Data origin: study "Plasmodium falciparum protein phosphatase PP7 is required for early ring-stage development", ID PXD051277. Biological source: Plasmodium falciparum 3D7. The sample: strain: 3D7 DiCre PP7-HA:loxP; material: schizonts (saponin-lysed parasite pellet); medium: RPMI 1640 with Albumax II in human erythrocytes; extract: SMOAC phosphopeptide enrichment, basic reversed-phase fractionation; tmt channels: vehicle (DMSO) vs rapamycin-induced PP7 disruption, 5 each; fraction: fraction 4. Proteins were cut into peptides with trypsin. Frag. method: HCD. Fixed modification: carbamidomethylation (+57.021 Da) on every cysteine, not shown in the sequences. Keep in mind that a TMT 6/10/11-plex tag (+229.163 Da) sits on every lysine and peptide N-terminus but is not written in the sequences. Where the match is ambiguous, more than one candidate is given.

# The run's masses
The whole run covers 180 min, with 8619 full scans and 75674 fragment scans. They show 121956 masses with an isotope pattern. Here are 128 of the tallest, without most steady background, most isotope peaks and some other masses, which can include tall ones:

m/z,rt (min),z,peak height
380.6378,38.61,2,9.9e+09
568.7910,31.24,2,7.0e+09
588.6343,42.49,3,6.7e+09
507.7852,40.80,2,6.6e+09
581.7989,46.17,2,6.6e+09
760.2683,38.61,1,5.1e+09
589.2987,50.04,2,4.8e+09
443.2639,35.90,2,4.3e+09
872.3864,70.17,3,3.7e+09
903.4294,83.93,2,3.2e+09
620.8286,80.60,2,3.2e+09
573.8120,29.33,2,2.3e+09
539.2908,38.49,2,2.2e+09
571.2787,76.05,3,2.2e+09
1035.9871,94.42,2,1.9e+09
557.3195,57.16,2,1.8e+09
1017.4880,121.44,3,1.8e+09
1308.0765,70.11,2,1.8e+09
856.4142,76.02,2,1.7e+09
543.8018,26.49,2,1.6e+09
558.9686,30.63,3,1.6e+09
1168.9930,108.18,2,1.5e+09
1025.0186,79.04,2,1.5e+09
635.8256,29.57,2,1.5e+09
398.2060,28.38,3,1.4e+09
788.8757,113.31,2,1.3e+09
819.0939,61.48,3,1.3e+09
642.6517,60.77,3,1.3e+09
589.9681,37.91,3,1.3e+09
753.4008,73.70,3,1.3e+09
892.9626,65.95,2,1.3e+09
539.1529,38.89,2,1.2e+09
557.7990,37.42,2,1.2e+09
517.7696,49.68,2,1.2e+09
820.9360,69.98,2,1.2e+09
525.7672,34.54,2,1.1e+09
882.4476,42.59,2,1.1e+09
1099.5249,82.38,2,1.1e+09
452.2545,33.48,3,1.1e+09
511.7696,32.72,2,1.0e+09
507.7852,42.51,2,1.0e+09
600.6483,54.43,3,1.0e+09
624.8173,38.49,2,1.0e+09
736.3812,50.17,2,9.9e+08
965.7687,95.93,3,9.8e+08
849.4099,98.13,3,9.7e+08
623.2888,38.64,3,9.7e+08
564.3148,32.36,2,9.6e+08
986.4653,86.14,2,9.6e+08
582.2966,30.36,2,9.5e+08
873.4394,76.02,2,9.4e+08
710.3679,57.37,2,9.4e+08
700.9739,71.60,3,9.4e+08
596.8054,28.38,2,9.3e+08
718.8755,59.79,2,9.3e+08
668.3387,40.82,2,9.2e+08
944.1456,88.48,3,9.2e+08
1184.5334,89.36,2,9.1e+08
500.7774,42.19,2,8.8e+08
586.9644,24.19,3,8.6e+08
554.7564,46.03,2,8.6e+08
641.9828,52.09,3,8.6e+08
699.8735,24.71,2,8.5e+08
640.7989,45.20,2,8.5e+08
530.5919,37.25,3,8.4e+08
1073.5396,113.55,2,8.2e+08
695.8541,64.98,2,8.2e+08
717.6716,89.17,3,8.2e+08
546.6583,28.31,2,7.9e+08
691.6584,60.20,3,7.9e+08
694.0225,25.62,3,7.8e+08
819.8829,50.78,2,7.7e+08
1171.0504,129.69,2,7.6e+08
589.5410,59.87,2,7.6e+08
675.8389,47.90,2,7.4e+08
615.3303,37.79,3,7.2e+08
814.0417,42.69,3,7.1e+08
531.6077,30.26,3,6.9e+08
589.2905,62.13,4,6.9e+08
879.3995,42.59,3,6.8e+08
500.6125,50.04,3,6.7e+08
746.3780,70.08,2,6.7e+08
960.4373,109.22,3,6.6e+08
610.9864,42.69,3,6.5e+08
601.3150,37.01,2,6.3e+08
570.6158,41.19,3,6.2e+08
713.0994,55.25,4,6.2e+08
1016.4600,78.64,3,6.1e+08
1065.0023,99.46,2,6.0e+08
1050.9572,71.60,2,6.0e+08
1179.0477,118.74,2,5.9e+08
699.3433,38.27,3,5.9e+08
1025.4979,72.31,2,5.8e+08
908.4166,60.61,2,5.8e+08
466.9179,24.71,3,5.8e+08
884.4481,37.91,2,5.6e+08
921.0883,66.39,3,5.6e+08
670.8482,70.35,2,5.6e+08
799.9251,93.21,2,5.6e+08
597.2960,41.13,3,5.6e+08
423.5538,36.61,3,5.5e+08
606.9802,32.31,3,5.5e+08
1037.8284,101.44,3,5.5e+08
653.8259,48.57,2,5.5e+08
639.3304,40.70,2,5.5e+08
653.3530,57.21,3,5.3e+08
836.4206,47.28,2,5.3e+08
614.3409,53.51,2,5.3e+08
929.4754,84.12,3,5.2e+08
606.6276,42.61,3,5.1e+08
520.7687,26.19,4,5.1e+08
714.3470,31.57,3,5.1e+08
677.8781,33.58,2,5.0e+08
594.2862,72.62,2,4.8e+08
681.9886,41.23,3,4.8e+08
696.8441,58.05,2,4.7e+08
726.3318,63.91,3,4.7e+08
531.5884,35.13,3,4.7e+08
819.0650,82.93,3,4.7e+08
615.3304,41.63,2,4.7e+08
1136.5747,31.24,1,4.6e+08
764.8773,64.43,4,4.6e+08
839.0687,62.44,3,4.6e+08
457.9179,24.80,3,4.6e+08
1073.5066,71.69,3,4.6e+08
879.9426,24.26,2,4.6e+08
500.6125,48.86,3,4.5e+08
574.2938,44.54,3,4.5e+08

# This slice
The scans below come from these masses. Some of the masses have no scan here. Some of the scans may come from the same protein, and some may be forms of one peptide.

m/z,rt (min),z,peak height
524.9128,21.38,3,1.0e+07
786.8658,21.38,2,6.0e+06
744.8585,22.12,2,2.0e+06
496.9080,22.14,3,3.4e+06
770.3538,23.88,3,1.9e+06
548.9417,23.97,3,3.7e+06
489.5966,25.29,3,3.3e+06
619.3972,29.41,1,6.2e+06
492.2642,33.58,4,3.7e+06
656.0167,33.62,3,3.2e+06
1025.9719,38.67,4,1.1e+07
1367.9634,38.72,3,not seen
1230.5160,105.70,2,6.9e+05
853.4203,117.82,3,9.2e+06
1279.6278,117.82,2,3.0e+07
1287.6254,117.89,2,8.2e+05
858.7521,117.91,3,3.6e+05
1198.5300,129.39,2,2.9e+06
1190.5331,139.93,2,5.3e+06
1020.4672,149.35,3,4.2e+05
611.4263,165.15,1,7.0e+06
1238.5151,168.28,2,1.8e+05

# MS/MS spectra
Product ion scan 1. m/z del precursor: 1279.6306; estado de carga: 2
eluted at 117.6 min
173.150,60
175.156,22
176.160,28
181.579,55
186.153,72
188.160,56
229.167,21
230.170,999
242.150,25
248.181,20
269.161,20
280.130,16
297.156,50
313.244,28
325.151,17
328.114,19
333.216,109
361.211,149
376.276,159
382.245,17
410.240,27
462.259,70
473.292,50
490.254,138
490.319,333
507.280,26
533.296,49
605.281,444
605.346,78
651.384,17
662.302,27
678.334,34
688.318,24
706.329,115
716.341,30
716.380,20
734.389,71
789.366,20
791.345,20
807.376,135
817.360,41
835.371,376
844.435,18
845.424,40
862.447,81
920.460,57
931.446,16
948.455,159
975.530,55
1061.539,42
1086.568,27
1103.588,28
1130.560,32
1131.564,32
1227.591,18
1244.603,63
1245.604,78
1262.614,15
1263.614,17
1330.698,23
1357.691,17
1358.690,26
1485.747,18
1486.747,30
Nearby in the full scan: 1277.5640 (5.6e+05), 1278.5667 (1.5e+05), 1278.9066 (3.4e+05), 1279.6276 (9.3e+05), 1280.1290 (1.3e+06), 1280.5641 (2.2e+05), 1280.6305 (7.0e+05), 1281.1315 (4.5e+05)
Assignments: 376.276 -> y1, 490.319 -> y2, 605.346 -> y3, 734.389 -> y4, 862.447 -> y5, 975.530 -> y6, 1103.588 -> y7, 361.211 -> b1, 490.254 -> b2, 605.281 -> b3, 706.329 -> b4, 835.371 -> b5, 948.455 -> b6, 1061.539 -> b7, 473.292 -> y2-NH3, 716.380 -> y4-H2O, 844.435 -> y5-H2O, 845.424 -> y5-NH3, 1086.568 -> y7-NH3, 688.318 -> b4-H2O, 817.360 -> b5-H2O, 1130.560 -> b8-H3PO4, 1244.603 -> b9-H3PO4, 1357.691 -> b10-H3PO4, 1485.747 -> b11-H3PO4, 333.216 -> a1, 462.259 -> a2, 678.334 -> a4, 807.376 -> a5, 920.460 -> a6, 242.150 -> internal-IQ, 230.170 -> tag ion, 1131.564 -> b8-H3PO4 iso1, 1245.604 -> b9-H3PO4 iso1, 1358.690 -> b10-H3PO4 iso1, 1486.747 -> b11-H3PO4 iso1
Best hit: MEDTELLS[Phospho]NIQIQEDNK
Assignment confidence: very strong
Alternatives: none close

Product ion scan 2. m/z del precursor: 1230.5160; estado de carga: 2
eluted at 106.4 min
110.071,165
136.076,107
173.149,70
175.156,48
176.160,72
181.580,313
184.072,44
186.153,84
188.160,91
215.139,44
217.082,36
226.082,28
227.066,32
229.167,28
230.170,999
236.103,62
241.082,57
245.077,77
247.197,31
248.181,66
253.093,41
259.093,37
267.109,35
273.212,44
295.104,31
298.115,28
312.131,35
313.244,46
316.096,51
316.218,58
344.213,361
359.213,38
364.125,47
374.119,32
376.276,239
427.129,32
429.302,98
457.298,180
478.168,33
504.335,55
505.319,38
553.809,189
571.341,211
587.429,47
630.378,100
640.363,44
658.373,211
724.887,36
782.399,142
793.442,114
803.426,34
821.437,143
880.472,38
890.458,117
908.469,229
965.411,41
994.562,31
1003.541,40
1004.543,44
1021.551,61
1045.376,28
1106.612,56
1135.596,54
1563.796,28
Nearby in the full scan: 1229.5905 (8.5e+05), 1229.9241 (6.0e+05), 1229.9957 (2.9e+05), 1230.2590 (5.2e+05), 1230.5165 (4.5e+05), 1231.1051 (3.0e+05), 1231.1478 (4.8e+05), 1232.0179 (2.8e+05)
Assignments: 344.213 -> b1, 457.298 -> b2, 571.341 -> b3, 658.373 -> b4, 821.437 -> b5, 908.469 -> b6, 1021.551 -> b7, 1135.596 -> b8, 640.363 -> b4-H2O, 803.426 -> b5-H2O, 890.458 -> b6-H2O, 1003.541 -> b7-H2O, 316.218 -> a1, 429.302 -> a2, 630.378 -> a4, 793.442 -> a5, 880.472 -> a6, 374.119 -> internal-DEE, 136.076 -> imm Y, 230.170 -> tag ion, 1004.543 -> b7-H2O iso1
Best hit: NINSYSINS[Phospho]NQS[Phospho]MDEELL
Assignment confidence: strong
Alternatives: none close

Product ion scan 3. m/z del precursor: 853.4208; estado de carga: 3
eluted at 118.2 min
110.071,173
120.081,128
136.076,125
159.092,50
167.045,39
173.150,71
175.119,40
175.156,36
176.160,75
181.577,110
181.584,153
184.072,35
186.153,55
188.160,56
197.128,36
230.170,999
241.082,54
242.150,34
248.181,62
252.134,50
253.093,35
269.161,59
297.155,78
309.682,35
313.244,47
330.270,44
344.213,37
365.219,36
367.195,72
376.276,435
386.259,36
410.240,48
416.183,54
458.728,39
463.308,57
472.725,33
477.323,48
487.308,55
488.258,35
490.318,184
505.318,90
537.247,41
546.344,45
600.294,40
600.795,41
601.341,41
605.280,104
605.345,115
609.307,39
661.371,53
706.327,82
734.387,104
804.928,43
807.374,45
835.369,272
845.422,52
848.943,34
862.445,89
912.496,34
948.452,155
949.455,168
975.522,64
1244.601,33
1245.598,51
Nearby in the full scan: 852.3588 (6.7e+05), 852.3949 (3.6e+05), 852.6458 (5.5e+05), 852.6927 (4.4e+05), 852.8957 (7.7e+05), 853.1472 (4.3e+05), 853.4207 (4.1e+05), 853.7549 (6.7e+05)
The same neutral mass as scan 1, in a different charge state. The peaks in common include scan 1's b5, b6, y1, y2, y3, y4, y5 and y6.
Assignments: 376.276 -> y1, 490.318 -> y2, 605.345 -> y3, 734.387 -> y4, 862.445 -> y5, 975.522 -> y6, 605.280 -> b3, 706.327 -> b4, 835.369 -> b5, 948.452 -> b6, 845.422 -> y5-NH3, 1244.601 -> b9-H3PO4, 807.374 -> a5, 230.170 -> tag ion, 949.455 -> b6 iso1, 1245.598 -> b9-H3PO4 iso1
Best hit: MEDTELLS[Phospho]NIQIQEDNK
Assignment confidence: very strong
Alternatives: none close

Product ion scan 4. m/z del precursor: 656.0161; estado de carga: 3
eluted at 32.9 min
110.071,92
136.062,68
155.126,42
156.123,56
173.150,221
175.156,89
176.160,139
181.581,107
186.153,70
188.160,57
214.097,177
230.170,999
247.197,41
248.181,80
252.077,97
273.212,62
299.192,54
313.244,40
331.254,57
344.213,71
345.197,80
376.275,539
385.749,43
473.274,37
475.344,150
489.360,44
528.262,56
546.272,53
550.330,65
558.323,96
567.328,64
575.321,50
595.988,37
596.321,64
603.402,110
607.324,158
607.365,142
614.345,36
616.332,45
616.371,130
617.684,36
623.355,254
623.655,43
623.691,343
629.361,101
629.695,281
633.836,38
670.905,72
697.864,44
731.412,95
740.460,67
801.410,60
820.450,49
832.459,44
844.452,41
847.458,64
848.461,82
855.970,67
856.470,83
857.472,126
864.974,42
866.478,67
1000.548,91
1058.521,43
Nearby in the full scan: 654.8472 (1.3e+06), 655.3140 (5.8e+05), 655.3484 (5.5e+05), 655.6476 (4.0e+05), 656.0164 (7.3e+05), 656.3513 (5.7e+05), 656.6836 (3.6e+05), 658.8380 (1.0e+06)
Assignments: 376.275 -> y1, 475.344 -> y2, 603.402 -> y3, 740.460 -> y4, 670.905 -> y7 2+, 528.262 -> b3-H3PO4, 623.355 -> precursor-H3PO4 3+, 110.071 -> imm H, 230.170 -> tag ion, 623.691 -> precursor-H3PO4 3+ iso1
Best hit: S[Phospho]NDKNEHQVK
Assignment confidence: very strong
Alternatives: none close

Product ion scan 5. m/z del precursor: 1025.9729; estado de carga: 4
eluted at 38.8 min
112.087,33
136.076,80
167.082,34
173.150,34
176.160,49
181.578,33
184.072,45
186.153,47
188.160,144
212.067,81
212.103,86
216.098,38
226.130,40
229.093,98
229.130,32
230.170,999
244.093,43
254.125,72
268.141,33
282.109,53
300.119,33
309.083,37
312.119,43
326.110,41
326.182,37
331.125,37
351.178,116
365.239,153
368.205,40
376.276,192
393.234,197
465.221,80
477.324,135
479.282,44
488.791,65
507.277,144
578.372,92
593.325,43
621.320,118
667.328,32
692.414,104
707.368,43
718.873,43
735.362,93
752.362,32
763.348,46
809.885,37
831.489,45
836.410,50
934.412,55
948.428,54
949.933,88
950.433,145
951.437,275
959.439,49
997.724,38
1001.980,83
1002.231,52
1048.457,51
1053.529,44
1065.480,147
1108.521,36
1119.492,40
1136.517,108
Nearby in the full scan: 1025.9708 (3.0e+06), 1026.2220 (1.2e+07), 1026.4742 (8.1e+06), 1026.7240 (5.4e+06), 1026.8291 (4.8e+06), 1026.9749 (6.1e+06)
Assignments: 376.276 -> y1, 477.324 -> y2, 578.372 -> y3, 692.414 -> y4, 488.791 -> y6 2+, 393.234 -> b1, 507.277 -> b2, 621.320 -> b3, 735.362 -> b4, 836.410 -> b5, 951.437 -> b6, 1065.480 -> b7, 1136.517 -> b8, 752.362 -> b11 2+, 1048.457 -> b16 2+, 831.489 -> y5-NH3, 934.412 -> b6-NH3, 1119.492 -> b8-NH3, 949.933 -> b15-H3PO4 2+, 365.239 -> a1, 479.282 -> a2, 593.325 -> a3, 707.368 -> a4, 1108.521 -> a8, 212.103 -> internal-PN, 216.098 -> internal-NT, 229.093 -> internal-NN, 244.093 -> internal-NE, 331.125 -> internal-NTD, 368.205 -> internal-PNR, 112.087 -> imm R-NH3, 136.076 -> imm Y, 230.170 -> tag ion, 950.433 -> b15-H3PO4 2+ iso1
Best hit: YNNNTDNAPNRNPS[Phospho]DVVNNNESNEEQRNTTK
Assignment confidence: strong
Alternatives: none close

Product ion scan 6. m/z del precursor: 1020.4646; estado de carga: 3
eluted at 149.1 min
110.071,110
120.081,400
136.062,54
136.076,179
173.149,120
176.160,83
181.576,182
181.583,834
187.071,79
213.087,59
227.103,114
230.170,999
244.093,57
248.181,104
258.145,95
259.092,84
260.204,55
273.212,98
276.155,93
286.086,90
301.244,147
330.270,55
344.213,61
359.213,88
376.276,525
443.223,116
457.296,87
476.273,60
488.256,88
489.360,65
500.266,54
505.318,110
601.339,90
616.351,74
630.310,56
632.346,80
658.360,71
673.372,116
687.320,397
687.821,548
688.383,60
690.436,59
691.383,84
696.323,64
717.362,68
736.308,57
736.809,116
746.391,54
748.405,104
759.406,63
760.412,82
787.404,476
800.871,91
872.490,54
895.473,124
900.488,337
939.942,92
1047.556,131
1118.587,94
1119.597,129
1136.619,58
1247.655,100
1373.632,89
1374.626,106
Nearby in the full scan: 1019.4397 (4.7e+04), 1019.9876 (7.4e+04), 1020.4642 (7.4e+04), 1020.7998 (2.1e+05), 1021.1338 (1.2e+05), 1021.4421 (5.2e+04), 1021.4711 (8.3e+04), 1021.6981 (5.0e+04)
Assignments: no assignments
Best hit: no peptide assigned

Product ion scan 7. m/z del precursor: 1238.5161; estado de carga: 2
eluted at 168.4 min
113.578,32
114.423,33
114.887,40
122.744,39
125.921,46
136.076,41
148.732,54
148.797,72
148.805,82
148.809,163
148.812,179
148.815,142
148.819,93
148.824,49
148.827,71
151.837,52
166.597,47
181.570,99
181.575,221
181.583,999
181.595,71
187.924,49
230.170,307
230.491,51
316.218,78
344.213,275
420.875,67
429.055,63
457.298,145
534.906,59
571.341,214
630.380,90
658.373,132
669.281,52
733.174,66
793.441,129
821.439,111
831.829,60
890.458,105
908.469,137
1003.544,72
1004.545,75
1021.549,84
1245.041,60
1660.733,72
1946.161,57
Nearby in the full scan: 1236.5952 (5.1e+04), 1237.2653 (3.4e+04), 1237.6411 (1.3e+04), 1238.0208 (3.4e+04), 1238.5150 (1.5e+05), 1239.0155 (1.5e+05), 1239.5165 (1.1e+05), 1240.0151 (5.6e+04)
Against scan 2, the neutral mass is about 16.00 Da heavier. Shared peaks include scan 2's b1, b2, b3, b4, b5, b6 and b7.
Assignments: 344.213 -> b1, 457.298 -> b2, 571.341 -> b3, 658.373 -> b4, 821.439 -> b5, 908.469 -> b6, 1021.549 -> b7, 890.458 -> b6-H2O, 1003.544 -> b7-H2O, 316.218 -> a1, 630.380 -> a4, 793.441 -> a5, 136.076 -> imm Y, 230.170 -> tag ion, 1004.545 -> b7-H2O iso1
Best hit: NINSYSINS[Phospho]NQS[Phospho]M[Oxidation]DEELL
Assignment confidence: strong
Alternatives: none close

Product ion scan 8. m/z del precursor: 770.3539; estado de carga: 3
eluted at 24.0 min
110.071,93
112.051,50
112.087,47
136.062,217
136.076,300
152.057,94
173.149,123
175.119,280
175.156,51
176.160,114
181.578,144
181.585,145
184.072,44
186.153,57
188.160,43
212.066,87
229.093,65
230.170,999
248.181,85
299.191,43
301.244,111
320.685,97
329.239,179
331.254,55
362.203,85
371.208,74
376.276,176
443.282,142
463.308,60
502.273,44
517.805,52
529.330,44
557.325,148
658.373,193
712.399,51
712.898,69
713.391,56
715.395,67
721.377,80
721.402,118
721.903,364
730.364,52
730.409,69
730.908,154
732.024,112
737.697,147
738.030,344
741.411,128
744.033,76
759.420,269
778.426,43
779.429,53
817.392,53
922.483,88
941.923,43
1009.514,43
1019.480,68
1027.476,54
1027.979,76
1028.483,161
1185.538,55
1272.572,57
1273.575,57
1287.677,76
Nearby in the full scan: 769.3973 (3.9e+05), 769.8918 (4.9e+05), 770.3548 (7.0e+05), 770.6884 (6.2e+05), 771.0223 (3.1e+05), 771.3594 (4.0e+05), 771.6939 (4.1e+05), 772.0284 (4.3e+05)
Assignments: 175.119 -> y1, 329.239 -> b1, 443.282 -> b2, 557.325 -> b3, 658.373 -> b4, 759.420 -> b5, 922.483 -> b6, 1009.514 -> b7, 502.273 -> y4-NH3, 730.364 -> y6-NH3, 817.392 -> y7-NH3, 941.923 -> y17-H3PO4 2+, 741.411 -> b5-H2O, 301.244 -> a1, 529.330 -> a3, 737.697 -> precursor-H3PO4 3+, 112.087 -> imm R-NH3, 136.076 -> imm Y, 230.170 -> tag ion, 738.030 -> precursor-H3PO4 3+ iso1
Best hit: VNNTTYSNAS[Phospho]NSNNSTRR
Assignment confidence: moderate
Alternatives: VNNTTYSNASNS[Phospho]NNSTRR [very weak]; VNNTTYS[Phospho]NASNSNNSTRR [very weak]
These differ only in where the modification sits.

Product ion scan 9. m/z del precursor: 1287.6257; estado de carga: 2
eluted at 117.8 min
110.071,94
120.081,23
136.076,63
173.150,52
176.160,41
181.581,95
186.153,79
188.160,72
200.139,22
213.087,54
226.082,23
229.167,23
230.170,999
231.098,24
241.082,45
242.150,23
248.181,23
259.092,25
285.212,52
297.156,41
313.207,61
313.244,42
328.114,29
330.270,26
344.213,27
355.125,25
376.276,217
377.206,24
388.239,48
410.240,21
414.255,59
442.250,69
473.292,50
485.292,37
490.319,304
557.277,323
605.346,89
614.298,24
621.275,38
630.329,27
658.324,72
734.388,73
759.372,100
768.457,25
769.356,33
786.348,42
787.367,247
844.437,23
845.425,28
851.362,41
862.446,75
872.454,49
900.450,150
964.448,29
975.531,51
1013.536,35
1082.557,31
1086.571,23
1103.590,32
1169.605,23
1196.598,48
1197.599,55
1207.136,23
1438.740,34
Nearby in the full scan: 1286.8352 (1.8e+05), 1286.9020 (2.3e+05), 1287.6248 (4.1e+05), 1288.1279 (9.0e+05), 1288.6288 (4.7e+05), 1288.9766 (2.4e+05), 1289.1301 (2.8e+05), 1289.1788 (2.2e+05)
Relative to scan 1, the neutral mass is about 15.99 Da heavier. Shared peaks include scan 1's y1, y2, y3, y4, y5, y6 and y7. Moved by the same mass: scan 1's b1 to 377.206, b3 to 621.275, b5 to 851.362, b6 to 964.448.
Assignments: 376.276 -> y1, 490.319 -> y2, 605.346 -> y3, 734.388 -> y4, 862.446 -> y5, 975.531 -> y6, 1103.590 -> y7, 377.206 -> b1, 621.275 -> b3, 851.362 -> b5, 964.448 -> b6, 473.292 -> y2-NH3, 844.437 -> y5-H2O, 845.425 -> y5-NH3, 1086.571 -> y7-NH3, 442.250 -> b2-CH4SO, 557.277 -> b3-CH4SO, 658.324 -> b4-CH4SO, 787.367 -> b5-CH4SO, 900.450 -> b6-CH4SO, 1013.536 -> b7-CH4SO, 230.170 -> tag ion
Best hit: M[Oxidation]EDTELLS[Phospho]NIQIQEDNK
Assignment confidence: very strong
Alternatives: none close

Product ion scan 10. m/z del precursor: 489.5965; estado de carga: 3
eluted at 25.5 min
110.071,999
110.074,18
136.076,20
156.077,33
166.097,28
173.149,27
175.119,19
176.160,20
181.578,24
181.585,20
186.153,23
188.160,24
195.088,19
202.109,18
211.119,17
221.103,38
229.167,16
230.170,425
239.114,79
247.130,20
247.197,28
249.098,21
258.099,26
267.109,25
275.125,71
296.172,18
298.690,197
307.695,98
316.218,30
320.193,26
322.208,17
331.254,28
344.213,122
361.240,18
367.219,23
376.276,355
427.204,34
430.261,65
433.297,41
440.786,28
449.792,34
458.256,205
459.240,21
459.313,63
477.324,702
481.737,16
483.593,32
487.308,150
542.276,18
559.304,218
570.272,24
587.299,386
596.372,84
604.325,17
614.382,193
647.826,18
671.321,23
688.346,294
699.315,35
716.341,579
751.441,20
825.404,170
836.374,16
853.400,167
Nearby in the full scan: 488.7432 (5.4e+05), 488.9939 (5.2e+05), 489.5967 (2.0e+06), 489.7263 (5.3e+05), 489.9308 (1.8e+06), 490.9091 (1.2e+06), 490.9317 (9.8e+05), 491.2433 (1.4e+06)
Assignments: no assignments
Best hit: unassigned

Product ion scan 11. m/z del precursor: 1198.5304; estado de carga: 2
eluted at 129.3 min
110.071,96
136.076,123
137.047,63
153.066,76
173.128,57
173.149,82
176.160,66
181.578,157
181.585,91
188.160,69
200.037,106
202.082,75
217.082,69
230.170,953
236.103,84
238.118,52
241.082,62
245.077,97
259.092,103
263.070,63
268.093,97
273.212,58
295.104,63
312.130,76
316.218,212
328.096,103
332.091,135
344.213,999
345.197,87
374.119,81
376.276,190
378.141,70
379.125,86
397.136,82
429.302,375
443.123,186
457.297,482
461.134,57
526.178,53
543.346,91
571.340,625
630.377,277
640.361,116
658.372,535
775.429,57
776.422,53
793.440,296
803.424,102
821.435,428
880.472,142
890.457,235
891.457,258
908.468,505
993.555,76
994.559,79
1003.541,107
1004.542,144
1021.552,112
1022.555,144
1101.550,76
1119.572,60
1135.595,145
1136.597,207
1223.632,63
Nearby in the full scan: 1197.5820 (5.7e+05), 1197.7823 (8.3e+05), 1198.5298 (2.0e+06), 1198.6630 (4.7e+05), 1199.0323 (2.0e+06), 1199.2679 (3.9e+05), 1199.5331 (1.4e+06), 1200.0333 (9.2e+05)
Against scan 7, the neutral mass is about 79.97 Da lighter. The peaks in common include scan 7's b1, b2, b3, b4, b5, b6 and b7.
Assignments: 344.213 -> b1, 457.297 -> b2, 571.340 -> b3, 658.372 -> b4, 821.435 -> b5, 908.468 -> b6, 1021.552 -> b7, 1135.595 -> b8, 640.361 -> b4-H2O, 803.424 -> b5-H2O, 890.457 -> b6-H2O, 1003.541 -> b7-H2O, 316.218 -> a1, 429.302 -> a2, 543.346 -> a3, 630.377 -> a4, 793.440 -> a5, 880.472 -> a6, 993.555 -> a7, 202.082 -> internal-NS, 217.082 -> internal-DE-CO, 241.082 -> internal-EE-H2O, 245.077 -> internal-DE, 259.092 -> internal-EE, 263.070 -> internal-M[Oxidation]D, 374.119 -> internal-DEE, 136.076 -> imm Y, 230.170 -> tag ion, 891.457 -> b6-H2O iso1, 994.559 -> a7 iso1, 1022.555 -> b7 iso1
Best hit: NINSYSINSNQS[Phospho]M[Oxidation]DEELL
Assignment confidence: weak
Alternatives: NINSYSINS[Phospho]NQSM[Oxidation]DEELL [weak]
These differ only in where the modification sits.

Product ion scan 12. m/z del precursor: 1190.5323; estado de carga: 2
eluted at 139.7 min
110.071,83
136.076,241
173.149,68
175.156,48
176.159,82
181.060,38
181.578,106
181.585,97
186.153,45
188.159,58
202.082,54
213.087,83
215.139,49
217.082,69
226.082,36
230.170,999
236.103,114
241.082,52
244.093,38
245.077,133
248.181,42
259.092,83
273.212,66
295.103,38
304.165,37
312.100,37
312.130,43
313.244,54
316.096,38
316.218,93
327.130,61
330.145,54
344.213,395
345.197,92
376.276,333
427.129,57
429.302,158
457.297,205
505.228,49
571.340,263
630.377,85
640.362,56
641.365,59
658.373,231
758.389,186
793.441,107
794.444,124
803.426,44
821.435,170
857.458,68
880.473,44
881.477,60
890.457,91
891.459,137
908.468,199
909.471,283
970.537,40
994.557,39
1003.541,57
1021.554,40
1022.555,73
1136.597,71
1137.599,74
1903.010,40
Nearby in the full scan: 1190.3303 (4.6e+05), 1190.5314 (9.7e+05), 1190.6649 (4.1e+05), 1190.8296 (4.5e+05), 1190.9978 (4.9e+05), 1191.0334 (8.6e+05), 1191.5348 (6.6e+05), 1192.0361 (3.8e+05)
Assignments: 344.213 -> b1, 457.297 -> b2, 571.340 -> b3, 658.373 -> b4, 821.435 -> b5, 908.468 -> b6, 1021.554 -> b7, 640.362 -> b4-H2O, 803.426 -> b5-H2O, 890.457 -> b6-H2O, 1003.541 -> b7-H2O, 316.218 -> a1, 429.302 -> a2, 630.377 -> a4, 793.441 -> a5, 880.473 -> a6, 136.076 -> imm Y, 230.170 -> tag ion
Best hit: NINSYSINSNQS[Phospho]MDEELL
Assignment confidence: weak
Alternatives: NINSYSINS[Phospho]NQSMDEELL [weak]
These differ only in where the modification sits.

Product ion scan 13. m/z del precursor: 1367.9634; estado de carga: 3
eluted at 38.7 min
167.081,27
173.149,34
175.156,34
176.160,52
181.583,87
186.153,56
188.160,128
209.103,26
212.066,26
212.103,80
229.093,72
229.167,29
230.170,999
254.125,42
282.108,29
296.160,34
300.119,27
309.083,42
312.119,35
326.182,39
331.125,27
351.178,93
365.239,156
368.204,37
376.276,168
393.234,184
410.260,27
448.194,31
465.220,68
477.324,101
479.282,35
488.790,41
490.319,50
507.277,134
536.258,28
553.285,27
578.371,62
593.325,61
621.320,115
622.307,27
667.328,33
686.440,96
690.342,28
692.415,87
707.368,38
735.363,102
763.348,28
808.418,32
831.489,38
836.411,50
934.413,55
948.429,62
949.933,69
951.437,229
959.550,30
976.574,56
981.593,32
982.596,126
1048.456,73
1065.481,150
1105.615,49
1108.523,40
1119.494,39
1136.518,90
Assignments: 376.276 -> y1, 477.324 -> y2, 578.371 -> y3, 692.415 -> y4, 976.574 -> y6, 488.790 -> y6 2+, 1105.615 -> y7, 393.234 -> b1, 507.277 -> b2, 621.320 -> b3, 735.363 -> b4, 836.411 -> b5, 951.437 -> b6, 1065.481 -> b7, 1136.518 -> b8, 1048.456 -> b16 2+, 831.489 -> y5-NH3, 959.550 -> y6-NH3, 934.413 -> b6-NH3, 1119.494 -> b8-NH3, 949.933 -> b15-H3PO4 2+, 365.239 -> a1, 479.282 -> a2, 593.325 -> a3, 707.368 -> a4, 808.418 -> a5, 1108.523 -> a8, 212.103 -> internal-PN, 229.093 -> internal-NN, 331.125 -> internal-NTD, 368.204 -> internal-PNR, 230.170 -> tag ion
Best hit: YNNNTDNAPNRNPS[Phospho]DVVNNNESNEEQRNTTK at M+1
Assignment confidence: strong
Alternatives: none close

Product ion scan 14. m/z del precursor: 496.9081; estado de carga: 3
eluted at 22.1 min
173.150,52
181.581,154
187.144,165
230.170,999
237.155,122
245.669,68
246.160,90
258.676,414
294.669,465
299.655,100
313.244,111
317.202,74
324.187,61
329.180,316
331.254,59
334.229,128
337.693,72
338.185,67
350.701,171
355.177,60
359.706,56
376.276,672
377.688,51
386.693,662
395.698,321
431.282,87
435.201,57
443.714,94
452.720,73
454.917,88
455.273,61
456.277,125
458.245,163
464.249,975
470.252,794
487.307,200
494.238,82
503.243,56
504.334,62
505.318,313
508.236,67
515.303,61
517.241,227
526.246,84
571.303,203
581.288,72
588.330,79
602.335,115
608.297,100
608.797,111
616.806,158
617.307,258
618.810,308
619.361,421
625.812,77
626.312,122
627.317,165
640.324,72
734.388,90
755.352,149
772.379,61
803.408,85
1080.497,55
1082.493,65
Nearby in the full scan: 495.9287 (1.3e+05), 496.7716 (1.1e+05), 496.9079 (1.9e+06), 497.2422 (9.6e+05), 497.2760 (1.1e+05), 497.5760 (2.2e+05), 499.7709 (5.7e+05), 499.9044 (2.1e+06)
Assignments: 376.276 -> y1, 505.318 -> y2, 619.361 -> y3, 734.388 -> y4, 317.202 -> b1, 237.155 -> b2 2+, 588.330 -> b3, 294.669 -> b3 2+, 487.307 -> y2-H2O, 602.335 -> y3-NH3, 803.408 -> y5-H3PO4, 456.277 -> b2-NH3, 571.303 -> b3-NH3, 329.180 -> b4-H3PO4 2+, 772.379 -> b5-H3PO4, 386.693 -> b5-H3PO4 2+, 443.714 -> b6-H3PO4 2+, 508.236 -> b7-H3PO4 2+, 464.249 -> precursor-H3PO4 3+, 230.170 -> tag ion
Best hit: SRDS[Phospho]DNEK
Assignment confidence: very strong
Alternatives: none close

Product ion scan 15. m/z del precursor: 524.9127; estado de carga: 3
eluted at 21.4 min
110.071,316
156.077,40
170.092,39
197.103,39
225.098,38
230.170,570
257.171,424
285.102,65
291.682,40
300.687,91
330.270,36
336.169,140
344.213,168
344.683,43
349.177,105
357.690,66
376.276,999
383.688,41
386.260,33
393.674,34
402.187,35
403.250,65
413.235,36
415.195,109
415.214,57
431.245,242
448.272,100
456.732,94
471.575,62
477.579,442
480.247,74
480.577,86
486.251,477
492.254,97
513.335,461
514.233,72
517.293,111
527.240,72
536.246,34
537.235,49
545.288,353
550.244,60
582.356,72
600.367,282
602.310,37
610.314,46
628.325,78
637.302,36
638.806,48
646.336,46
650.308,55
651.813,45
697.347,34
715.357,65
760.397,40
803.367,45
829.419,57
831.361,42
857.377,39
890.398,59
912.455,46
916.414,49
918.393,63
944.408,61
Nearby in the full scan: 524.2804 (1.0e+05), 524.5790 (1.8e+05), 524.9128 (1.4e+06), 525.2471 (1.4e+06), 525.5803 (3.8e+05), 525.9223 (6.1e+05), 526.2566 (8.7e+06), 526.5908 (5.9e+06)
Assignments: 376.276 -> y1, 513.335 -> y2, 257.171 -> y2 2+, 600.367 -> y3, 300.687 -> y3 2+, 760.397 -> y4, 344.213 -> b1, 431.245 -> b2, 545.288 -> b3, 646.336 -> b4, 582.356 -> y3-H2O, 291.682 -> y3-H2O 2+, 829.419 -> y5-H3PO4, 415.214 -> y5-H3PO4 2+, 413.235 -> b2-H2O, 628.325 -> b4-H2O, 715.357 -> b5-H3PO4, 550.244 -> b8-H3PO4 2+, 403.250 -> a2, 517.293 -> a3, 492.254 -> precursor-H3PO4 3+, 197.103 -> internal-SH-CO, 225.098 -> internal-SH, 110.071 -> imm H, 230.170 -> tag ion
Best hit: NSNTS[Phospho]CSHK
Assignment confidence: very strong
Alternatives: none close

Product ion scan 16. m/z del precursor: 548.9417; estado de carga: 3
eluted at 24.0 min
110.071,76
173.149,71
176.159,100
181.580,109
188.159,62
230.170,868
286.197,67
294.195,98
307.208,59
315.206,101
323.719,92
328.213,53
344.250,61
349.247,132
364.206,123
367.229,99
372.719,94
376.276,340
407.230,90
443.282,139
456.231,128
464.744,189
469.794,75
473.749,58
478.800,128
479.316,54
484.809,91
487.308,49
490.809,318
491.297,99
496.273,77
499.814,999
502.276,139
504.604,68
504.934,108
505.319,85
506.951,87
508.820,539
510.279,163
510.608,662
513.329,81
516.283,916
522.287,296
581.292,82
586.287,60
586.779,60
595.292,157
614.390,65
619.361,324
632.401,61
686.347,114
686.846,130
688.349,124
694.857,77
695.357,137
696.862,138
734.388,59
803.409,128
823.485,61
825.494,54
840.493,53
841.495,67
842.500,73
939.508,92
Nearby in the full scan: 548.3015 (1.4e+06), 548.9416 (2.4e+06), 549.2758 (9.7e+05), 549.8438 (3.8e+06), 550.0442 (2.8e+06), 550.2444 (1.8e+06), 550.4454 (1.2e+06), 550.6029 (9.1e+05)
Relative to scan 14, this peptide measures about 156.10 Da heavier. Shared peaks include that scan's y1, y2, y3 and y4. Moved by the same mass, divided by the ion's charge: that scan's b2 2+ to 315.206 (b3 2+ here), b3 2+ to 372.719 (b4 2+ here).
Assignments: 376.276 -> y1, 505.319 -> y2, 619.361 -> y3, 734.388 -> y4, 315.206 -> b3 2+, 372.719 -> b4 2+, 487.308 -> y2-H2O, 803.409 -> y5-H3PO4, 581.292 -> y8-H3PO4 2+, 364.206 -> b4-NH3 2+, 407.230 -> b5-H3PO4 2+, 464.744 -> b6-H3PO4 2+, 586.287 -> b8-H3PO4 2+, 516.283 -> precursor-H3PO4 3+, 230.170 -> tag ion
Best hit: RSRDS[Phospho]DNEK
Assignment confidence: very strong
Alternatives: none close

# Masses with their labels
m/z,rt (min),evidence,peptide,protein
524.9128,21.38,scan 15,NSNTS[Phospho]CSHK,"E3 ubiquitin-protein ligase, putative (Q8IJZ4)"
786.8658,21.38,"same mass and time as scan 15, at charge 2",NSNTS[Phospho]CSHK,"E3 ubiquitin-protein ligase, putative (Q8IJZ4)"
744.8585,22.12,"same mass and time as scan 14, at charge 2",SRDS[Phospho]DNEK,"E3 ubiquitin-protein ligase, putative (Q8IJZ4)"
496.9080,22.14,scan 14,SRDS[Phospho]DNEK,"E3 ubiquitin-protein ligase, putative (Q8IJZ4)"
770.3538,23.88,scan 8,VNNTTYSNAS[Phospho]NSNNSTRR (site uncertain),"E3 ubiquitin-protein ligase, putative (Q8IJZ4)"
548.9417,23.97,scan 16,RSRDS[Phospho]DNEK,"E3 ubiquitin-protein ligase, putative (Q8IJZ4)"
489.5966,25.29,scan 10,unknown,-
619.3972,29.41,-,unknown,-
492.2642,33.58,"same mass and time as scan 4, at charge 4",S[Phospho]NDKNEHQVK,"E3 ubiquitin-protein ligase, putative (Q8IJZ4)"
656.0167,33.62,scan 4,S[Phospho]NDKNEHQVK,"E3 ubiquitin-protein ligase, putative (Q8IJZ4)"
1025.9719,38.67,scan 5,YNNNTDNAPNRNPS[Phospho]DVVNNNESNEEQRNTTK,"E3 ubiquitin-protein ligase, putative (Q8IJZ4)"
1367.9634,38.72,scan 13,YNNNTDNAPNRNPS[Phospho]DVVNNNESNEEQRNTTK at M+1,"E3 ubiquitin-protein ligase, putative (Q8IJZ4)"
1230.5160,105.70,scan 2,NINSYSINS[Phospho]NQS[Phospho]MDEELL,Coatomer subunit beta' (Q8I390)
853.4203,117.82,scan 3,MEDTELLS[Phospho]NIQIQEDNK,Coatomer subunit beta' (Q8I390)
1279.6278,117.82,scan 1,MEDTELLS[Phospho]NIQIQEDNK,Coatomer subunit beta' (Q8I390)
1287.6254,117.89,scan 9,M[Oxidation]EDTELLS[Phospho]NIQIQEDNK,Coatomer subunit beta' (Q8I390)
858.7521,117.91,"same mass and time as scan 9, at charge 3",M[Oxidation]EDTELLS[Phospho]NIQIQEDNK,Coatomer subunit beta' (Q8I390)
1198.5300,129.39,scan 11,NINSYSINSNQS[Phospho]M[Oxidation]DEELL (site uncertain),Coatomer subunit beta' (Q8I390)
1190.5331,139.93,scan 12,NINSYSINSNQS[Phospho]MDEELL (site uncertain),Coatomer subunit beta' (Q8I390)
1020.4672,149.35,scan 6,unknown,-
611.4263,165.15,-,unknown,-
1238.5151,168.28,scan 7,NINSYSINS[Phospho]NQS[Phospho]M[Oxidation]DEELL,Coatomer subunit beta' (Q8I390)

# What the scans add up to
- Scans 1, 2, 3, 7, 9, 11 and 12: 2 peptides of Coatomer subunit beta' (PF3D7_0905900, Q8I390). These scans cover residues 976-1010 of its 1010 residues.
- Scans 4, 5, 8, 13, 14, 15 and 16: 6 peptides of E3 ubiquitin-protein ligase, putative (PF3D7_1004300, Q8IJZ4). These scans cover residues 927-936, 963-988 and 1025-1064 of its 1130 residues.